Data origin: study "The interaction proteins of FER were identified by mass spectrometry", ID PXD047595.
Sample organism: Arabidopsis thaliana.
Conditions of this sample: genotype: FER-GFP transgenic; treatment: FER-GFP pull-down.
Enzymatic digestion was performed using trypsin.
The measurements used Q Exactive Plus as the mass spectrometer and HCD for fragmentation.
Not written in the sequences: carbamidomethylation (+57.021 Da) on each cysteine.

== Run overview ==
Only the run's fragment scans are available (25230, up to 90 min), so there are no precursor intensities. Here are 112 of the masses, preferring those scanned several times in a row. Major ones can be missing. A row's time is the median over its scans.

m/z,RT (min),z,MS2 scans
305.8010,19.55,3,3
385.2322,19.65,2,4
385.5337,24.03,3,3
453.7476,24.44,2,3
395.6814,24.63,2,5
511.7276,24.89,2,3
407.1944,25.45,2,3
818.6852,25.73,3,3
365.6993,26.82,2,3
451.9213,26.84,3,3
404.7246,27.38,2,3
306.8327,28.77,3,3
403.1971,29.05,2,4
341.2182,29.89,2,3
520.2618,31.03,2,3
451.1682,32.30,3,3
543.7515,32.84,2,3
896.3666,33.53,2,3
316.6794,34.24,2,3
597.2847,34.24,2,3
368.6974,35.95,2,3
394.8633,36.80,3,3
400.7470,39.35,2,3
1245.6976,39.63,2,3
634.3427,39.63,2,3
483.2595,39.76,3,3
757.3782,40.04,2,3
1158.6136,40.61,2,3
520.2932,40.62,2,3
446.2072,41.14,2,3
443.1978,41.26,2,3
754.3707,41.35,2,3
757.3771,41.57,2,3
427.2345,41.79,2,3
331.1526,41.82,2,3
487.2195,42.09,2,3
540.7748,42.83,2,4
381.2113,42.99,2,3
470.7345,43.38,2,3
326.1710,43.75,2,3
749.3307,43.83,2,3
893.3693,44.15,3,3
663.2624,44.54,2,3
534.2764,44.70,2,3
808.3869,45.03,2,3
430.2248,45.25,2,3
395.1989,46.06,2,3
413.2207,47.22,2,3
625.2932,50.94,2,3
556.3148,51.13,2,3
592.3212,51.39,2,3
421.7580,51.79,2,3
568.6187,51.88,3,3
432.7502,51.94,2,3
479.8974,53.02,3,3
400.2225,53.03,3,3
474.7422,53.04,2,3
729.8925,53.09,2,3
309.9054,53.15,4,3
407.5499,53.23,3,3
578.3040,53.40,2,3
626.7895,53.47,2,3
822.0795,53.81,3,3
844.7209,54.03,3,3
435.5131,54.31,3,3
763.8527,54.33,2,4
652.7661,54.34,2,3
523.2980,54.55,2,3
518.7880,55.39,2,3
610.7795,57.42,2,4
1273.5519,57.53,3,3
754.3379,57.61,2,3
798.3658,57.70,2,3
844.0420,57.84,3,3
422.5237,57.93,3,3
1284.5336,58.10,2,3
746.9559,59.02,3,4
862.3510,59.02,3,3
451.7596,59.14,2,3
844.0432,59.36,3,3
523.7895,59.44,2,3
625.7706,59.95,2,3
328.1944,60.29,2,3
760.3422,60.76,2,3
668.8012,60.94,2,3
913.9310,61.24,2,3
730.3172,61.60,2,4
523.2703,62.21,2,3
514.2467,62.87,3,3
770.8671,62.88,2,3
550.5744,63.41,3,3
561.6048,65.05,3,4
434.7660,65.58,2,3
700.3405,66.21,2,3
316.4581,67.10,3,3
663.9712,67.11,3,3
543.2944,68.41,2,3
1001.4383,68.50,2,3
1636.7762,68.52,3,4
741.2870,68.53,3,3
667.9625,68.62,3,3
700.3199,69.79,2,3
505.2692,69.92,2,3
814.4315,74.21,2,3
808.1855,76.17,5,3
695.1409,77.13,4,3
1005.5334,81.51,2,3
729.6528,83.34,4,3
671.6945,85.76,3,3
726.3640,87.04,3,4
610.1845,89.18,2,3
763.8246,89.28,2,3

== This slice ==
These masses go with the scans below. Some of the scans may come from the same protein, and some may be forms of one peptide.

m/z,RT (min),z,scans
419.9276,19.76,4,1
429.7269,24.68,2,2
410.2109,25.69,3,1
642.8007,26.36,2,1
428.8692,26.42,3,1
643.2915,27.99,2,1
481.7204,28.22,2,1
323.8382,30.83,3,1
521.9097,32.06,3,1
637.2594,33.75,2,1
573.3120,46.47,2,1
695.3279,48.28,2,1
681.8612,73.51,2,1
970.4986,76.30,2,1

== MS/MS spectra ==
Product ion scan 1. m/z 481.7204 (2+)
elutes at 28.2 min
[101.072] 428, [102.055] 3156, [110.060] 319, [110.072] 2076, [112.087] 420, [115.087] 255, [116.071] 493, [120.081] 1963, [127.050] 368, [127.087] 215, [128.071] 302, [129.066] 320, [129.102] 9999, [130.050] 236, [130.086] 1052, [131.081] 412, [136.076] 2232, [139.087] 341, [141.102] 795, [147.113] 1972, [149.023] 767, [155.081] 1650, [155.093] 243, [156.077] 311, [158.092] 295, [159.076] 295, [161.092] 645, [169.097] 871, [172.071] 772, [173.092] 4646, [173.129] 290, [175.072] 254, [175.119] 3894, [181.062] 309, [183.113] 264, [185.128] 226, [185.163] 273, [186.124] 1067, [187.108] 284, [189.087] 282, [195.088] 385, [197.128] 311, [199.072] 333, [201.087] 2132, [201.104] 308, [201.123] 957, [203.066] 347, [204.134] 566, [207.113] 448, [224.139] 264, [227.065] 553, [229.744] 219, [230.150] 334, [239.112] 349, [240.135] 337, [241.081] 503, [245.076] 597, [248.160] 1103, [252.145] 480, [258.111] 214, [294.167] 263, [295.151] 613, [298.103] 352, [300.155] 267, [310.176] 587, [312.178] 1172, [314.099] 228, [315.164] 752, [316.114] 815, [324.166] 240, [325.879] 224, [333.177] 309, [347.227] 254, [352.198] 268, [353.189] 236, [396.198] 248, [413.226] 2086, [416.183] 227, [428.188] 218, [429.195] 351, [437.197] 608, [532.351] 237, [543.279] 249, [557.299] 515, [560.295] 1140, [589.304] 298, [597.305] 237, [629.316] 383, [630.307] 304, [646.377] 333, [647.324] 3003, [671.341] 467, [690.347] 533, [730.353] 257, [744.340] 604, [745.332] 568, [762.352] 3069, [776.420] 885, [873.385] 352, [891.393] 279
Peak identities:
102.06 → immonium E
110.07 → immonium H
112.09 → immonium R-NH3
120.08 → immonium F
158.09 → y1-NH3
173.09 → a2
175.12 → y1
201.09 → b2
294.17 → y2-H2O
295.15 → y2-NH3
298.10 → b3-H2O
312.18 → y2
315.16 → y5-H2O 2+
316.11 → b3
324.17 → y5 2+
396.20 → y3-NH3
413.23 → y3
437.20 → y7-H2O 2+
560.30 → y4
629.32 → y5-H2O
647.32 → y5
744.34 → y6-H2O
745.33 → y6-NH3
762.35 → y6
873.39 → y7-H2O
891.39 → y7
Likeliest peptide: AEDSFTHR (near certain)
From: Aspartate--tRNA ligase 2, cytoplasmic (IBI1, Q9M084) (or a close relative)

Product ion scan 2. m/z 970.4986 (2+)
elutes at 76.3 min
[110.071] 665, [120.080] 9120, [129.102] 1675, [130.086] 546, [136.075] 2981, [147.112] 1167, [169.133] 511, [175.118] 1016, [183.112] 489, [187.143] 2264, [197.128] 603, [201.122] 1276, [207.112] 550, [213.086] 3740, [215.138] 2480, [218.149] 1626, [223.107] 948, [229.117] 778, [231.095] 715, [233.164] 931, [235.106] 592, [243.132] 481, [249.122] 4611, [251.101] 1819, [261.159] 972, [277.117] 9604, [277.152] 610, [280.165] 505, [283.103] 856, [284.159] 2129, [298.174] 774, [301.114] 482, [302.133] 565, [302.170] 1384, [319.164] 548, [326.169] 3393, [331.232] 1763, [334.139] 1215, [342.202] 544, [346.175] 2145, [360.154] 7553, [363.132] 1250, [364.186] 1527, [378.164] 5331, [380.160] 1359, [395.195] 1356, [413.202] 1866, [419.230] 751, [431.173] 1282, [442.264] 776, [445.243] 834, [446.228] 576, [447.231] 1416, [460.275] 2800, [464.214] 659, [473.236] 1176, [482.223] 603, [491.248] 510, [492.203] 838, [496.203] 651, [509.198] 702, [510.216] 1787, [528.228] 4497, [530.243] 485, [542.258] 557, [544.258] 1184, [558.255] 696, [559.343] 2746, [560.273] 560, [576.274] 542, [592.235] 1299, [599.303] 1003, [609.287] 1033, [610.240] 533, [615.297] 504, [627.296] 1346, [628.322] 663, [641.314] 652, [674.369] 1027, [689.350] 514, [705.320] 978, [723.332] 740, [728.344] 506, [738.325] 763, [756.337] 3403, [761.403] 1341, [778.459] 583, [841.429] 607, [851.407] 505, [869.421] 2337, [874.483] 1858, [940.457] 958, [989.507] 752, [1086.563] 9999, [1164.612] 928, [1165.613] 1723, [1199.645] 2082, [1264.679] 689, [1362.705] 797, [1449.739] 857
Peak identities:
120.08 → immonium F
129.10 → y1-H2O
130.09 → y1-NH3
136.08 → immonium Y
147.11 → y1
187.14 → internal TL-CO
197.13 → internal TL-H2O
201.12 → y2-NH3
213.09 → internal PD
215.14 → internal TL
218.15 → y2
223.11 → internal SY-CO
229.12 → internal DL
231.10 → internal ET
243.13 → internal EL
249.12 → a2
251.10 → internal SY
277.12 → b2
277.15 → internal YL
284.16 → internal TLS-H2O
302.13 → internal SDV
302.17 → internal TLS
326.17 → internal LPD
331.23 → y3
342.20 → internal VEL
346.18 → internal LSY-H2O
360.15 → b3-H2O
364.19 → internal LSY
378.16 → b3
413.20 → internal PDLS
431.17 → internal DLSD
442.26 → y4-H2O
460.28 → y4
473.24 → b4-H2O
491.25 → b4
528.23 → internal PDLSD
559.34 → y5
560.27 → b5-H2O
627.30 → internal PDLSDV
674.37 → y6
723.33 → b6-H2O
761.40 → y7
874.48 → y8
989.51 → y9
1086.56 → y10
1199.65 → y11
1362.71 → y12
1449.74 → y13
Likeliest peptide: FETLSYLPDLSDVELAK (near certain)
From: Ribulose bisphosphate carboxylase small subunit 2B, chloroplastic (RBCS-2B, P10797) (or a close relative)

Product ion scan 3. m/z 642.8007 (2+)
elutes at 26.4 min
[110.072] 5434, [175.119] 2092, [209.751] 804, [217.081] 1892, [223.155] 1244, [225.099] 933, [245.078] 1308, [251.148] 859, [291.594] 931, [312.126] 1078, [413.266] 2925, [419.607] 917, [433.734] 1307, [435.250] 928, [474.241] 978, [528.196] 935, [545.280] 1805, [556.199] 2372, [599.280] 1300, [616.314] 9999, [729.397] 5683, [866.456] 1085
Peak identities:
110.07 → immonium H
175.12 → y1
217.08 → a2
223.16 → internal HI-CO
225.10 → internal SH
245.08 → b2
251.15 → internal HI
433.73 → y8 2+
474.24 → y4
545.28 → y5
556.20 → b5
599.28 → y6-NH3
616.31 → y6
729.40 → y7
866.46 → y8
Likeliest peptide: DESSHIAANGQR (near certain)
From: Protein TOC75-3, chloroplastic (TOC75-3, Q9STE8)

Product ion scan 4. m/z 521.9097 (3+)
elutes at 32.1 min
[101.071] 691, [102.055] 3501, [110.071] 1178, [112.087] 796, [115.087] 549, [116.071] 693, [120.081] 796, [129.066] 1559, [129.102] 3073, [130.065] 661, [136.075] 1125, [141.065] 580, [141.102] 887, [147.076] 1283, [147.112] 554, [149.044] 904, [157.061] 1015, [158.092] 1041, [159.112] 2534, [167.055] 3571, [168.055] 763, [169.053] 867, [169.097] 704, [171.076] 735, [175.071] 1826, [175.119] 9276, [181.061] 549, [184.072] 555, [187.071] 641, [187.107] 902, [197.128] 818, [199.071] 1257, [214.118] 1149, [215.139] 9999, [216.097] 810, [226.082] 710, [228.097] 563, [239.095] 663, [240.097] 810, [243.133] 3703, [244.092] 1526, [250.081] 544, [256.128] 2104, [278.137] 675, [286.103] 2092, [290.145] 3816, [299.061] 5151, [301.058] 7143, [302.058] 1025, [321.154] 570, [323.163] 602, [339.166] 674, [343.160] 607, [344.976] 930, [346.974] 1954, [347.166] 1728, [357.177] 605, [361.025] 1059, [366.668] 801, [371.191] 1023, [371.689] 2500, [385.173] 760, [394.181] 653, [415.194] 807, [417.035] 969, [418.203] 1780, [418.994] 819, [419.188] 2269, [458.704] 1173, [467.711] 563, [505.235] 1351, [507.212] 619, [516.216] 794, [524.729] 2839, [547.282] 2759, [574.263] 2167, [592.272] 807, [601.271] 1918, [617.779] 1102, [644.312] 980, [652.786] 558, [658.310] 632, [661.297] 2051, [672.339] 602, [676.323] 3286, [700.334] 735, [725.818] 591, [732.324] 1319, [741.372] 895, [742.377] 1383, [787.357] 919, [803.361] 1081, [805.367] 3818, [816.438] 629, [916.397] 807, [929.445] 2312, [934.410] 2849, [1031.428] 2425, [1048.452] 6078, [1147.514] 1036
Peak identities:
102.06 → immonium E
112.09 → immonium R-NH3
147.08 → internal SS-CO
157.06 → internal SS-H2O
158.09 → y1-NH3
159.11 → internal SV-CO
169.10 → internal SV-H2O
175.07 → internal SS
175.12 → y1
187.11 → internal SV
214.12 → internal VN
215.14 → a2
216.10 → internal NE-CO
226.08 → internal NE-H2O
243.13 → b2
244.09 → internal NE
290.15 → y2
343.16 → internal VNE
394.18 → y6-H2O 2+
419.19 → y3
458.70 → y7-H2O 2+
467.71 → y7 2+
516.22 → y8-NH3 2+
524.73 → y8 2+
547.28 → y4
574.26 → y9 2+
617.78 → y10 2+
652.79 → y11-NH3 2+
658.31 → y5-H2O
661.30 → y11 2+
676.32 → y5
725.82 → y12 2+
787.36 → y6-H2O
805.37 → y6
916.40 → y7-H2O
934.41 → y7
1031.43 → y8-NH3
1048.45 → y8
1147.51 → y9
Likeliest peptide: IESSVNEEEKEDR (near certain)
From: a variant or close relative of CobW C-terminal domain-containing protein (At1g80480, A0A654ESB2)

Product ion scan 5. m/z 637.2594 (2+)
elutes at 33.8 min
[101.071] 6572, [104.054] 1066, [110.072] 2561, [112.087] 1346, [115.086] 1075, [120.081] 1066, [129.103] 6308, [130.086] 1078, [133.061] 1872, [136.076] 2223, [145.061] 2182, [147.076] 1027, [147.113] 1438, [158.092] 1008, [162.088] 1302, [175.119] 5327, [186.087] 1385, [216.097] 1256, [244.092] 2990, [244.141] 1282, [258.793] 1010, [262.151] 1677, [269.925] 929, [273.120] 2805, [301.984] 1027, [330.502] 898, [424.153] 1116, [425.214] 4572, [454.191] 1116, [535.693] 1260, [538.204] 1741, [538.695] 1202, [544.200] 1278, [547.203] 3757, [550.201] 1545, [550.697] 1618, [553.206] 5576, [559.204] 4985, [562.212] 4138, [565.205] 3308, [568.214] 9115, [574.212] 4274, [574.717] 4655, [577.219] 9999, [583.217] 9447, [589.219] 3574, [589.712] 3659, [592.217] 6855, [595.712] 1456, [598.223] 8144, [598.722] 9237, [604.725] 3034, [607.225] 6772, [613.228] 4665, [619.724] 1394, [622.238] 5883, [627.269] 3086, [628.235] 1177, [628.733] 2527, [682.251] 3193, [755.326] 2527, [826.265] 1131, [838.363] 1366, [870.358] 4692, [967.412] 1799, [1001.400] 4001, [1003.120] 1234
Peak identities:
101.07 → immonium Q
104.05 → immonium M
112.09 → immonium R-NH3
136.08 → immonium Y
145.06 → b2
158.09 → y1-NH3
175.12 → y1
244.14 → y2-H2O
262.15 → y2
273.12 → b3
425.21 → y3
627.27 → y5
755.33 → y6
870.36 → y7
1001.40 → y8
Likeliest peptide: SGQMDQSDYSR (near certain)
From: Probable dolichyl-diphosphooligosaccharide--protein glycosyltransferase subunit 3B (OST3B, Q9SYB5)

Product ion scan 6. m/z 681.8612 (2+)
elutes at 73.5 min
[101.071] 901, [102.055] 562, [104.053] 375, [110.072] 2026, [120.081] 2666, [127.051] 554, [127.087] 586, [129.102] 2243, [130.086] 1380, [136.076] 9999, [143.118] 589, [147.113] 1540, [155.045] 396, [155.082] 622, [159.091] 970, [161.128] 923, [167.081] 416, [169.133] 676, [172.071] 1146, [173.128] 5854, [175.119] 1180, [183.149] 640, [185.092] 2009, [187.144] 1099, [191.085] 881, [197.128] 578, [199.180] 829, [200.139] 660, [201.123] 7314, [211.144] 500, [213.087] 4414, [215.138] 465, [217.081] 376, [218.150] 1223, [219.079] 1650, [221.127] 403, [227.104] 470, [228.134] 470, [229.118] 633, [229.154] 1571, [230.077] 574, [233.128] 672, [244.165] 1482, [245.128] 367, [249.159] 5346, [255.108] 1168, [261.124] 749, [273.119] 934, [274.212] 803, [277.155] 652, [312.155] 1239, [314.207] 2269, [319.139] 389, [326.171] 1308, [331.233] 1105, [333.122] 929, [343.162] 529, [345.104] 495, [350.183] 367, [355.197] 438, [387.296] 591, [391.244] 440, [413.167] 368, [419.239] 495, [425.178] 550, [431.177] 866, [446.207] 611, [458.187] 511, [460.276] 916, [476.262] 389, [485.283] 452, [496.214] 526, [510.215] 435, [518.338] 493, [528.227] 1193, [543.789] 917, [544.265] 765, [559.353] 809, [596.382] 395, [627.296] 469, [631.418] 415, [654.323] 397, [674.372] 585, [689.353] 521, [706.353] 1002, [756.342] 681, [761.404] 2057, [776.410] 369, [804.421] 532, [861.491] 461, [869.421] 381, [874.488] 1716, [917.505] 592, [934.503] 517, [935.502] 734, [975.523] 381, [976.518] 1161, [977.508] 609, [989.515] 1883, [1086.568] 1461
Against scan 2, this peptide measures about 577.27 Da lighter. Shared peaks include that scan's y2, y3, y4, y6, y7, y8, y9 and y10.
Peak identities:
102.06 → immonium E
129.10 → y1-H2O
130.09 → y1-NH3
136.08 → immonium Y
147.11 → y1
200.14 → y2-H2O
201.12 → y2-NH3
218.15 → y2
249.16 → a2
277.16 → b2
314.21 → y3-NH3
326.17 → internal LPD
331.23 → y3
431.18 → internal DLSD
460.28 → y4
528.23 → internal PDLSD
543.79 → y10 2+
627.30 → internal PDLSDV
674.37 → y6
689.35 → b6
761.40 → y7
874.49 → y8
989.52 → y9
1086.57 → y10
Likeliest peptide: YLPDLSDVELAK (near certain)
From: Ribulose bisphosphate carboxylase small subunit 2B, chloroplastic (RBCS-2B, P10797) (or a close relative)

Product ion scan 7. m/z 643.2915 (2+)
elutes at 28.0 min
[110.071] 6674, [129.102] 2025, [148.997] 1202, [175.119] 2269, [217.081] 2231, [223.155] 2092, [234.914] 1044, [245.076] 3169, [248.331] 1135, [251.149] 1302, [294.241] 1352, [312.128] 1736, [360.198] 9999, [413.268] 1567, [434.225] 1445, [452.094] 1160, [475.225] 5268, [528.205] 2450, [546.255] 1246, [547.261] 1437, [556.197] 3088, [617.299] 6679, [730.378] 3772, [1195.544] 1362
Against scan 3, the neutral mass is about 0.98 Da heavier. The peaks in common include scan 3's b2, b5 and y1. Shifted by that mass, divided by the ion's charge: scan 3's y4 to 475.23, y5 to 546.26, y6 to 617.30, y7 to 730.38, y8 2+ to 434.23.
Peak identities:
110.07 → immonium H
175.12 → y1
217.08 → a2
223.16 → internal HI-CO
245.08 → b2
251.15 → internal HI
312.13 → internal SSH
360.20 → y3
434.23 → y8 2+
475.23 → y4
528.21 → a5
546.26 → y5
556.20 → b5
617.30 → y6
730.38 → y7
Likeliest peptide: DESSHIAAN[Deamidated]GQR (near certain)
From: Protein TOC75-3, chloroplastic (TOC75-3, Q9STE8)

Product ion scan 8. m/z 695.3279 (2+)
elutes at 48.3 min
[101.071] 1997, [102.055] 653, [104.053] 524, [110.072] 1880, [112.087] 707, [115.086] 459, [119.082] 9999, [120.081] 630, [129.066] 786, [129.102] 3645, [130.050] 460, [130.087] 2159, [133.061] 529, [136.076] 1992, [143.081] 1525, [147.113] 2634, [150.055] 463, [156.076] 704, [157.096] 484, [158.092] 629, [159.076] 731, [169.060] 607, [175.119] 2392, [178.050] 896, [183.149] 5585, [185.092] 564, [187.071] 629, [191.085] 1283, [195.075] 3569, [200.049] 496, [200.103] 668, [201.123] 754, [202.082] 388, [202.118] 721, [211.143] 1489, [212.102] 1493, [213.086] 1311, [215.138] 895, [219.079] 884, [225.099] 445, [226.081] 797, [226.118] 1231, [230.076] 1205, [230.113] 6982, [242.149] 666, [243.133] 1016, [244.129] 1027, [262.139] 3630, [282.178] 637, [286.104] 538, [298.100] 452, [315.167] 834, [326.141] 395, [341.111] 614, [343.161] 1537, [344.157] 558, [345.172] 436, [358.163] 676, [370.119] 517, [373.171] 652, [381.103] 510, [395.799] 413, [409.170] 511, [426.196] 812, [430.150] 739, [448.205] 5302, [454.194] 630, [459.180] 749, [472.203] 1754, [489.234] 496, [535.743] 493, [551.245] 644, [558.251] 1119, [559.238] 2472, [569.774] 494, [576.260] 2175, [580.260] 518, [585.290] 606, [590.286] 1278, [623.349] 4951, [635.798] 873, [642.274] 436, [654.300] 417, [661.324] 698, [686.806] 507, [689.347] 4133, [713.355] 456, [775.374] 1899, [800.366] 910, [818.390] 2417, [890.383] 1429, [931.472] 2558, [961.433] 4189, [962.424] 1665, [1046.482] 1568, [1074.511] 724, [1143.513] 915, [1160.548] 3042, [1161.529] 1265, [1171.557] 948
Peak identities:
101.07 → immonium Q
102.06 → immonium E
129.10 → y1-H2O
130.09 → y1-NH3
147.11 → y1
202.12 → a2
212.10 → b2-H2O
213.09 → b2-NH3
230.11 → b2
244.13 → y2-H2O
262.14 → y2
326.14 → b3-H2O
343.16 → internal NDL
344.16 → b3
345.17 → y6 2+
358.16 → internal DLE
373.17 → y3-H2O
448.21 → y4
459.18 → b4
472.20 → internal NDLE
558.25 → y5-H2O
559.24 → y5-NH3
576.26 → y5
635.80 → y11-H2O 2+
686.81 → parent-NH3 2+
689.35 → y6
800.37 → y7-H2O
818.39 → y7
931.47 → y8
1143.51 → y10-NH3
1160.55 → y10
Likeliest peptide: TQNDLELQGEDK (near certain)
From: Zinc transporter 11 (ZIP11, Q94EG9)

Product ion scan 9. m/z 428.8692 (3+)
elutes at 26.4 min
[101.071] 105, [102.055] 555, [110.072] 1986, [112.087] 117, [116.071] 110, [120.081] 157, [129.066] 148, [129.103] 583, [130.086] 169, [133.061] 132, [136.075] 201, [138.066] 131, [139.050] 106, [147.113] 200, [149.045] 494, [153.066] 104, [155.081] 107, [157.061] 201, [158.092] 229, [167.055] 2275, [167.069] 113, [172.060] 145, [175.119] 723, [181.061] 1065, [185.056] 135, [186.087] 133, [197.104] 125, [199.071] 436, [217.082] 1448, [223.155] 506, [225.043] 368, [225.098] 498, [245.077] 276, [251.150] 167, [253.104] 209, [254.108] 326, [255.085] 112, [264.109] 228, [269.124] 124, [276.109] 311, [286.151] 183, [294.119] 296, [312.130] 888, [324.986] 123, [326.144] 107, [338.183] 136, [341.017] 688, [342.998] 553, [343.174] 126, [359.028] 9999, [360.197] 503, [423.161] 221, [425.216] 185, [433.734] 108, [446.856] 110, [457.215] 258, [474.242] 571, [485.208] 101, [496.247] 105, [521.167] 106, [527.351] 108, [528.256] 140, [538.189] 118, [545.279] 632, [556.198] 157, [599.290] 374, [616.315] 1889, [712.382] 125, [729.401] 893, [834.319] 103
Same neutral mass as scan 3, at another charge and at about the same time. Recurring here: that scan's b2, b5, y1, y4, y5, y6, y7 and y8 2+.
Peak identities:
101.07 → immonium Q
102.06 → immonium E
110.07 → immonium H
112.09 → immonium R-NH3
158.09 → y1-NH3
175.12 → y1
217.08 → a2
245.08 → b2
286.15 → y2-NH3
294.12 → internal SSH-H2O
312.13 → internal SSH
338.18 → internal SHI
343.17 → y3-NH3
360.20 → y3
425.22 → y8-NH3 2+
433.73 → y8 2+
457.22 → y4-NH3
474.24 → y4
528.26 → y5-NH3
538.19 → b5-H2O
545.28 → y5
556.20 → b5
599.29 → y6-NH3
616.32 → y6
729.40 → y7
Likeliest peptide: DESSHIAANGQR (near certain)
From: Protein TOC75-3, chloroplastic (TOC75-3, Q9STE8)

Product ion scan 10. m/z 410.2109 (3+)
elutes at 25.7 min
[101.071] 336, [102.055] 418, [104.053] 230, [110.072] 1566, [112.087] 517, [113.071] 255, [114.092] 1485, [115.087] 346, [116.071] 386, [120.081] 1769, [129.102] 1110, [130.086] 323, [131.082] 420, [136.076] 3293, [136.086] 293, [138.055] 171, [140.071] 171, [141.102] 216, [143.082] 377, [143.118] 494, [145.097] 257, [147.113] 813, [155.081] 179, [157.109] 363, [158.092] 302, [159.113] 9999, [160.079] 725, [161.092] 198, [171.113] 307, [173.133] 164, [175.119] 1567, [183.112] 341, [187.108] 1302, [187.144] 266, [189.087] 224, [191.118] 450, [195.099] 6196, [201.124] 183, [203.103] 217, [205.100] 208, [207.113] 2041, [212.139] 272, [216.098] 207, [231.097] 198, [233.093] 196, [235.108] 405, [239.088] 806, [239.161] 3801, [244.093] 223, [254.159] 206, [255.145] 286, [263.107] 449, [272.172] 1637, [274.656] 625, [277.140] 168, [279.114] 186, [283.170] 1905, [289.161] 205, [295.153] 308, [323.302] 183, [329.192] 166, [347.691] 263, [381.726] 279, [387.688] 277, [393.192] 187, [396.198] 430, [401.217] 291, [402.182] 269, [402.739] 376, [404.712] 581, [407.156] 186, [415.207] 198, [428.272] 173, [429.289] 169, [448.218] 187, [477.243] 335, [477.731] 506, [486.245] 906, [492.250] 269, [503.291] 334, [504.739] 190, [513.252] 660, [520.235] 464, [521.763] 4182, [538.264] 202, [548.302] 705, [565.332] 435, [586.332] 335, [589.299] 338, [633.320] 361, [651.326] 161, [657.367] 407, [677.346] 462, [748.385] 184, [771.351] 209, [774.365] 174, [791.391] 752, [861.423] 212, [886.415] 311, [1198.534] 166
Peak identities:
102.06 → immonium E
110.07 → immonium H
112.09 → immonium R-NH3
136.08 → immonium Y
143.12 → internal VA-CO
157.11 → y1-H2O
158.09 → y1-NH3
159.11 → a2
171.11 → internal VA
175.12 → y1
187.11 → b2
207.11 → internal AY-CO
216.10 → internal NE-CO
235.11 → internal AY
244.09 → internal NE
254.16 → y2-H2O
255.15 → y2-NH3
272.17 → y2
274.66 → y4-NH3 2+
283.17 → y4 2+
347.69 → y5 2+
396.20 → y6-NH3 2+
404.71 → y6 2+
407.16 → internal YNE
428.27 → y3
448.22 → internal VAYN
477.24 → y7-H2O 2+
477.73 → y7-NH3 2+
486.25 → y7 2+
513.25 → y8-NH3 2+
521.76 → y8 2+
548.30 → y4-NH3
565.33 → y4
677.35 → y5-NH3
791.39 → y6-NH3
Likeliest peptide: SVAYNEHRPR (near certain)
From: ATP-dependent Clp protease proteolytic subunit-related protein 3, chloroplastic (CLPR3, Q8L770)

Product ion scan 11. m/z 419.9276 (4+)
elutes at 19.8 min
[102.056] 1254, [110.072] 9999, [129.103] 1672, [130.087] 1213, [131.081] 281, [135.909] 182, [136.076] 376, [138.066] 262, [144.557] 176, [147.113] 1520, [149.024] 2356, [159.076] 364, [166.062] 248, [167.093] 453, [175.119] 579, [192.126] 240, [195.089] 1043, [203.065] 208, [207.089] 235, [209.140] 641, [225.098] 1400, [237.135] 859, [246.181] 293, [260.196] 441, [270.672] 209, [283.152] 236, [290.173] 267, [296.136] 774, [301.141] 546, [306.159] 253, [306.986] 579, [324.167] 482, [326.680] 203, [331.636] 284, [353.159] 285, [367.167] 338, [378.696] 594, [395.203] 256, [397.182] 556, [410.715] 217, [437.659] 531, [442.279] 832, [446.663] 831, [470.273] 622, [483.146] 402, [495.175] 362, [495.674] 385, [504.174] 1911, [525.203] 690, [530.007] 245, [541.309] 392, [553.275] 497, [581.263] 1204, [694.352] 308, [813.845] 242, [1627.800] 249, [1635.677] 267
Peak identities:
102.06 → immonium E
110.07 → immonium H
129.10 → y1-H2O
130.09 → y1-NH3
131.08 → internal GT-CO
147.11 → y1
159.08 → internal GT
167.09 → a2
192.13 → y3 2+
195.09 → b2
207.09 → internal SH-H2O
209.14 → internal HV-CO
225.10 → internal SH
237.14 → internal HV
246.18 → y2
296.14 → b3
324.17 → internal SHV
331.64 → b7 2+
353.16 → b4
395.20 → internal ASHV
437.66 → b9-H2O 2+
446.66 → b9 2+
470.27 → y4
483.15 → internal DHDD
495.18 → b10-H2O 2+
495.67 → b10-H2O 2+ isotope
504.17 → b10 2+
525.20 → b6
541.31 → y5
Likeliest peptide: HGTGGDHDDDEASHVK (near certain)
From: Zinc transporter 11 (ZIP11, Q94EG9)

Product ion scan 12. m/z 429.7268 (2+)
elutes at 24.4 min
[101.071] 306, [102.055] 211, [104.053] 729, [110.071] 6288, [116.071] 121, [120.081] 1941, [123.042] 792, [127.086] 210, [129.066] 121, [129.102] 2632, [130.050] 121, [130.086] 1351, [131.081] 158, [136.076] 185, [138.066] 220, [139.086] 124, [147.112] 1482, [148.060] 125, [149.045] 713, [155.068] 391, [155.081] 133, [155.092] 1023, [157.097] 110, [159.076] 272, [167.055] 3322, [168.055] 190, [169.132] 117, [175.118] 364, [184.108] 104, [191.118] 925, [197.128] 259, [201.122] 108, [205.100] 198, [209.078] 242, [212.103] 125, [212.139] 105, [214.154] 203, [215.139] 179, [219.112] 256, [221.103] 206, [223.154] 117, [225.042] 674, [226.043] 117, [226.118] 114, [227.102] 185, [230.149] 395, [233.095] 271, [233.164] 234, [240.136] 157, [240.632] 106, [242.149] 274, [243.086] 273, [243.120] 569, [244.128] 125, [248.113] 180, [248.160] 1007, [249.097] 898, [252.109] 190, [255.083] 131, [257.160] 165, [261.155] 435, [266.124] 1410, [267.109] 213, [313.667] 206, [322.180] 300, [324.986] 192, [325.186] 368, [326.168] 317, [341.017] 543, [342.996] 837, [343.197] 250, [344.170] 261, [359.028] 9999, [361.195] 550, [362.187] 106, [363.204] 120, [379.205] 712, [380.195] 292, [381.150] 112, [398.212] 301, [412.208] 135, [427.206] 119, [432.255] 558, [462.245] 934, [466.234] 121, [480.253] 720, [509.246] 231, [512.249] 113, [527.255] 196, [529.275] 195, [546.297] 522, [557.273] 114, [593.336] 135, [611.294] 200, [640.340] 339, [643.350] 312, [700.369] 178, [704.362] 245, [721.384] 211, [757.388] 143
Peak identities:
101.07 → immonium Q
104.05 → immonium M
110.07 → immonium H
129.10 → y1-H2O
130.09 → y1-NH3
147.11 → y1
230.15 → y2-H2O
240.63 → b4 2+
248.11 → b2-H2O
248.16 → y2
249.10 → b2-NH3
266.12 → b2
325.19 → internal QLT-H2O
343.20 → internal QLT
361.20 → y6 2+
362.19 → b3-NH3
379.21 → b3
462.25 → b4-H2O
480.25 → b4
593.34 → y5
611.29 → b5
704.36 → y6-NH3
721.38 → y6
Likeliest peptide: HQLTMTK (near certain)
From: Protein TOC75-3, chloroplastic (TOC75-3, Q9STE8)

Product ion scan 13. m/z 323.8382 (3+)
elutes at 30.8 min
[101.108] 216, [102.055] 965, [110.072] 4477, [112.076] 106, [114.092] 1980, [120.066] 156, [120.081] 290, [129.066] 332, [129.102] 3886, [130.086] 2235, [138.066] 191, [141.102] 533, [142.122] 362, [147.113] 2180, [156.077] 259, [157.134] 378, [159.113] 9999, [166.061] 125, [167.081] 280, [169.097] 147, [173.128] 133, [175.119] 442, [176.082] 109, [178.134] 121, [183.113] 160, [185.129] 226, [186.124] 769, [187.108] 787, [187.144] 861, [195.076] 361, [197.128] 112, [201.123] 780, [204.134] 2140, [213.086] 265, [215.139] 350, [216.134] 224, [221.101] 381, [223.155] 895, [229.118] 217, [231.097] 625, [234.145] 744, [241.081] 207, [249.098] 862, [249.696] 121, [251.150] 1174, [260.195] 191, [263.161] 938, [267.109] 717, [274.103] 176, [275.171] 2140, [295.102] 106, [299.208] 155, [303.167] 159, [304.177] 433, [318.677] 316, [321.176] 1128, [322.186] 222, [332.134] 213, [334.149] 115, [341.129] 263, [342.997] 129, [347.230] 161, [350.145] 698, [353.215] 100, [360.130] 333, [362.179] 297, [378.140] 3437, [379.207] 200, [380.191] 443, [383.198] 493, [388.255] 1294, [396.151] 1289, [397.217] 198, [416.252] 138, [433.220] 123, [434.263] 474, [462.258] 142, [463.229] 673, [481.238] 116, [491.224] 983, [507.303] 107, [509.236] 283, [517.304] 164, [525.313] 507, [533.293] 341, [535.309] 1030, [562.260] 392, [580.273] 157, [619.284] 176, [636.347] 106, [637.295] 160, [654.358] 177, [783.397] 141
Peak identities:
101.11 → immonium K
102.06 → immonium E
110.07 → immonium H
129.07 → internal AG
129.10 → y1-H2O
130.09 → y1-NH3
147.11 → y1
157.13 → internal LA-CO
159.11 → a2
169.10 → b2-H2O
185.13 → internal LA
186.12 → y2-H2O
187.11 → b2
201.12 → internal VE-CO
204.13 → y2
223.16 → internal HL-CO
229.12 → internal VE
249.10 → internal EH-H2O
251.15 → internal HL
263.16 → y5 2+
267.11 → internal EH
275.17 → y3
318.68 → y6-H2O 2+
322.19 → internal HLA
362.18 → internal EHL-H2O
378.14 → internal EEH-H2O
379.21 → internal HLAG
380.19 → internal EHL
383.20 → y7-H2O 2+
388.26 → y4
396.15 → internal EEH
433.22 → y8-NH3 2+
509.24 → internal EEHL
525.31 → y5
636.35 → y6-H2O
654.36 → y6
783.40 → y7
Likeliest peptide: SVEEHLAGK (near certain)
From: Elongation factor 1-beta 2 (At5g19510, Q9SCX3)

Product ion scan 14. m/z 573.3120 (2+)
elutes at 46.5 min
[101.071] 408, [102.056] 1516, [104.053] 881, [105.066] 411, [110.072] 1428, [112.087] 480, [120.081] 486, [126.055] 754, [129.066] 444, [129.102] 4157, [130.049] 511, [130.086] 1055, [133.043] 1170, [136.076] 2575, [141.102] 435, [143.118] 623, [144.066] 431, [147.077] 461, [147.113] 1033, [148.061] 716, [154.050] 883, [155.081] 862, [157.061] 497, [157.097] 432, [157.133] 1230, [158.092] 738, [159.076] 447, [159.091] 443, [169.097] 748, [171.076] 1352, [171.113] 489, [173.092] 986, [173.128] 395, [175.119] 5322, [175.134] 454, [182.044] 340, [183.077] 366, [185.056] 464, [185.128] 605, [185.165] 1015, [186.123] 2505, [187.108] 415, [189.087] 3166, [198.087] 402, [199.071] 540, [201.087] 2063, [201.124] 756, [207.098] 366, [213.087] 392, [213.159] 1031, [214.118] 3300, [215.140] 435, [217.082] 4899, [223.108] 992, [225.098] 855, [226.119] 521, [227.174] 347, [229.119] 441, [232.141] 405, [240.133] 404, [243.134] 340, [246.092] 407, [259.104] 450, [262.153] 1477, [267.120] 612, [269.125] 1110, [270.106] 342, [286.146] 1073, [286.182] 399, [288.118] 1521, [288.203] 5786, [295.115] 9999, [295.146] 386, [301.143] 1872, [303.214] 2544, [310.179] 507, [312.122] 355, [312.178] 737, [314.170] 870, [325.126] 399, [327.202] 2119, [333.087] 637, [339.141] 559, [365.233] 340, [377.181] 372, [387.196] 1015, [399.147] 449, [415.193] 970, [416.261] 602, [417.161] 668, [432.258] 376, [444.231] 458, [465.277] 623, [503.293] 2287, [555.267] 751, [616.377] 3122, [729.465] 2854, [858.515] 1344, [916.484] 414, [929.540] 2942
Peak identities:
102.06 → immonium E
112.09 → immonium R-NH3
158.09 → y1-NH3
175.12 → y1
189.09 → a2
199.07 → b2-H2O
217.08 → b2
270.11 → b3-H2O
288.12 → b3
303.21 → y2
314.17 → internal AEL
365.23 → y6 2+
399.15 → b4-H2O
417.16 → b4
432.26 → y3
465.28 → y8 2+
503.29 → y4
616.38 → y5
729.47 → y6
929.54 → y8
Likeliest peptide: SEAELLAEKR (near certain)
From: Malate dehydrogenase [NADP], chloroplastic (At5g58330, Q8H1E2)

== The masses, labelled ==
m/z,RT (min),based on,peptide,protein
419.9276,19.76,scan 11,HGTGGDHDDDEASHVK,ZIP11
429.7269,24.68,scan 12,HQLTMTK,TOC75-3
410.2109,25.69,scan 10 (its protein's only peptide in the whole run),SVAYNEHRPR,CLPR3 (rests on one peptide)
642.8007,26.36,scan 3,DESSHIAANGQR,TOC75-3
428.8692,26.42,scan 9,DESSHIAANGQR,TOC75-3
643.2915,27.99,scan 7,DESSHIAAN[Deamidated]GQR,TOC75-3
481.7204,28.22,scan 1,AEDSFTHR,IBI1 (or a close relative)
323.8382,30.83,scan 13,SVEEHLAGK,At5g19510
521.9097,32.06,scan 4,IESSVNEEEKEDR,a variant or close relative of CobW C-terminal domain-containing protein (A0A654ESB2)
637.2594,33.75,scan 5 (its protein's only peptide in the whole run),SGQMDQSDYSR,OST3B (rests on one peptide)
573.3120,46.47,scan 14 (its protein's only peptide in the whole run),SEAELLAEKR,At5g58330 (rests on one peptide)
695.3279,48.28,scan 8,TQNDLELQGEDK,ZIP11
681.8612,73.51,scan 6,YLPDLSDVELAK,RBCS-2B (or a close relative)
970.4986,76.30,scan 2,FETLSYLPDLSDVELAK,RBCS-2B (or a close relative)

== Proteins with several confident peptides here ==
- Scans 2 and 6: 2 peptides of Ribulose bisphosphate carboxylase small subunit 2B, chloroplastic (RBCS-2B, P10797). These scans cover residues 67-83 of its 181 residues. Each could also come from a close relative.
- Scans 3, 7, 9 and 12: 2 peptides of Protein TOC75-3, chloroplastic (TOC75-3, Q9STE8). These scans cover residues 592-603 and 671-677 of its 818 residues.
- Scans 8 and 11: 2 peptides of Zinc transporter 11 (ZIP11, Q94EG9). These scans cover residues 21-36 and 148-159 of its 326 residues.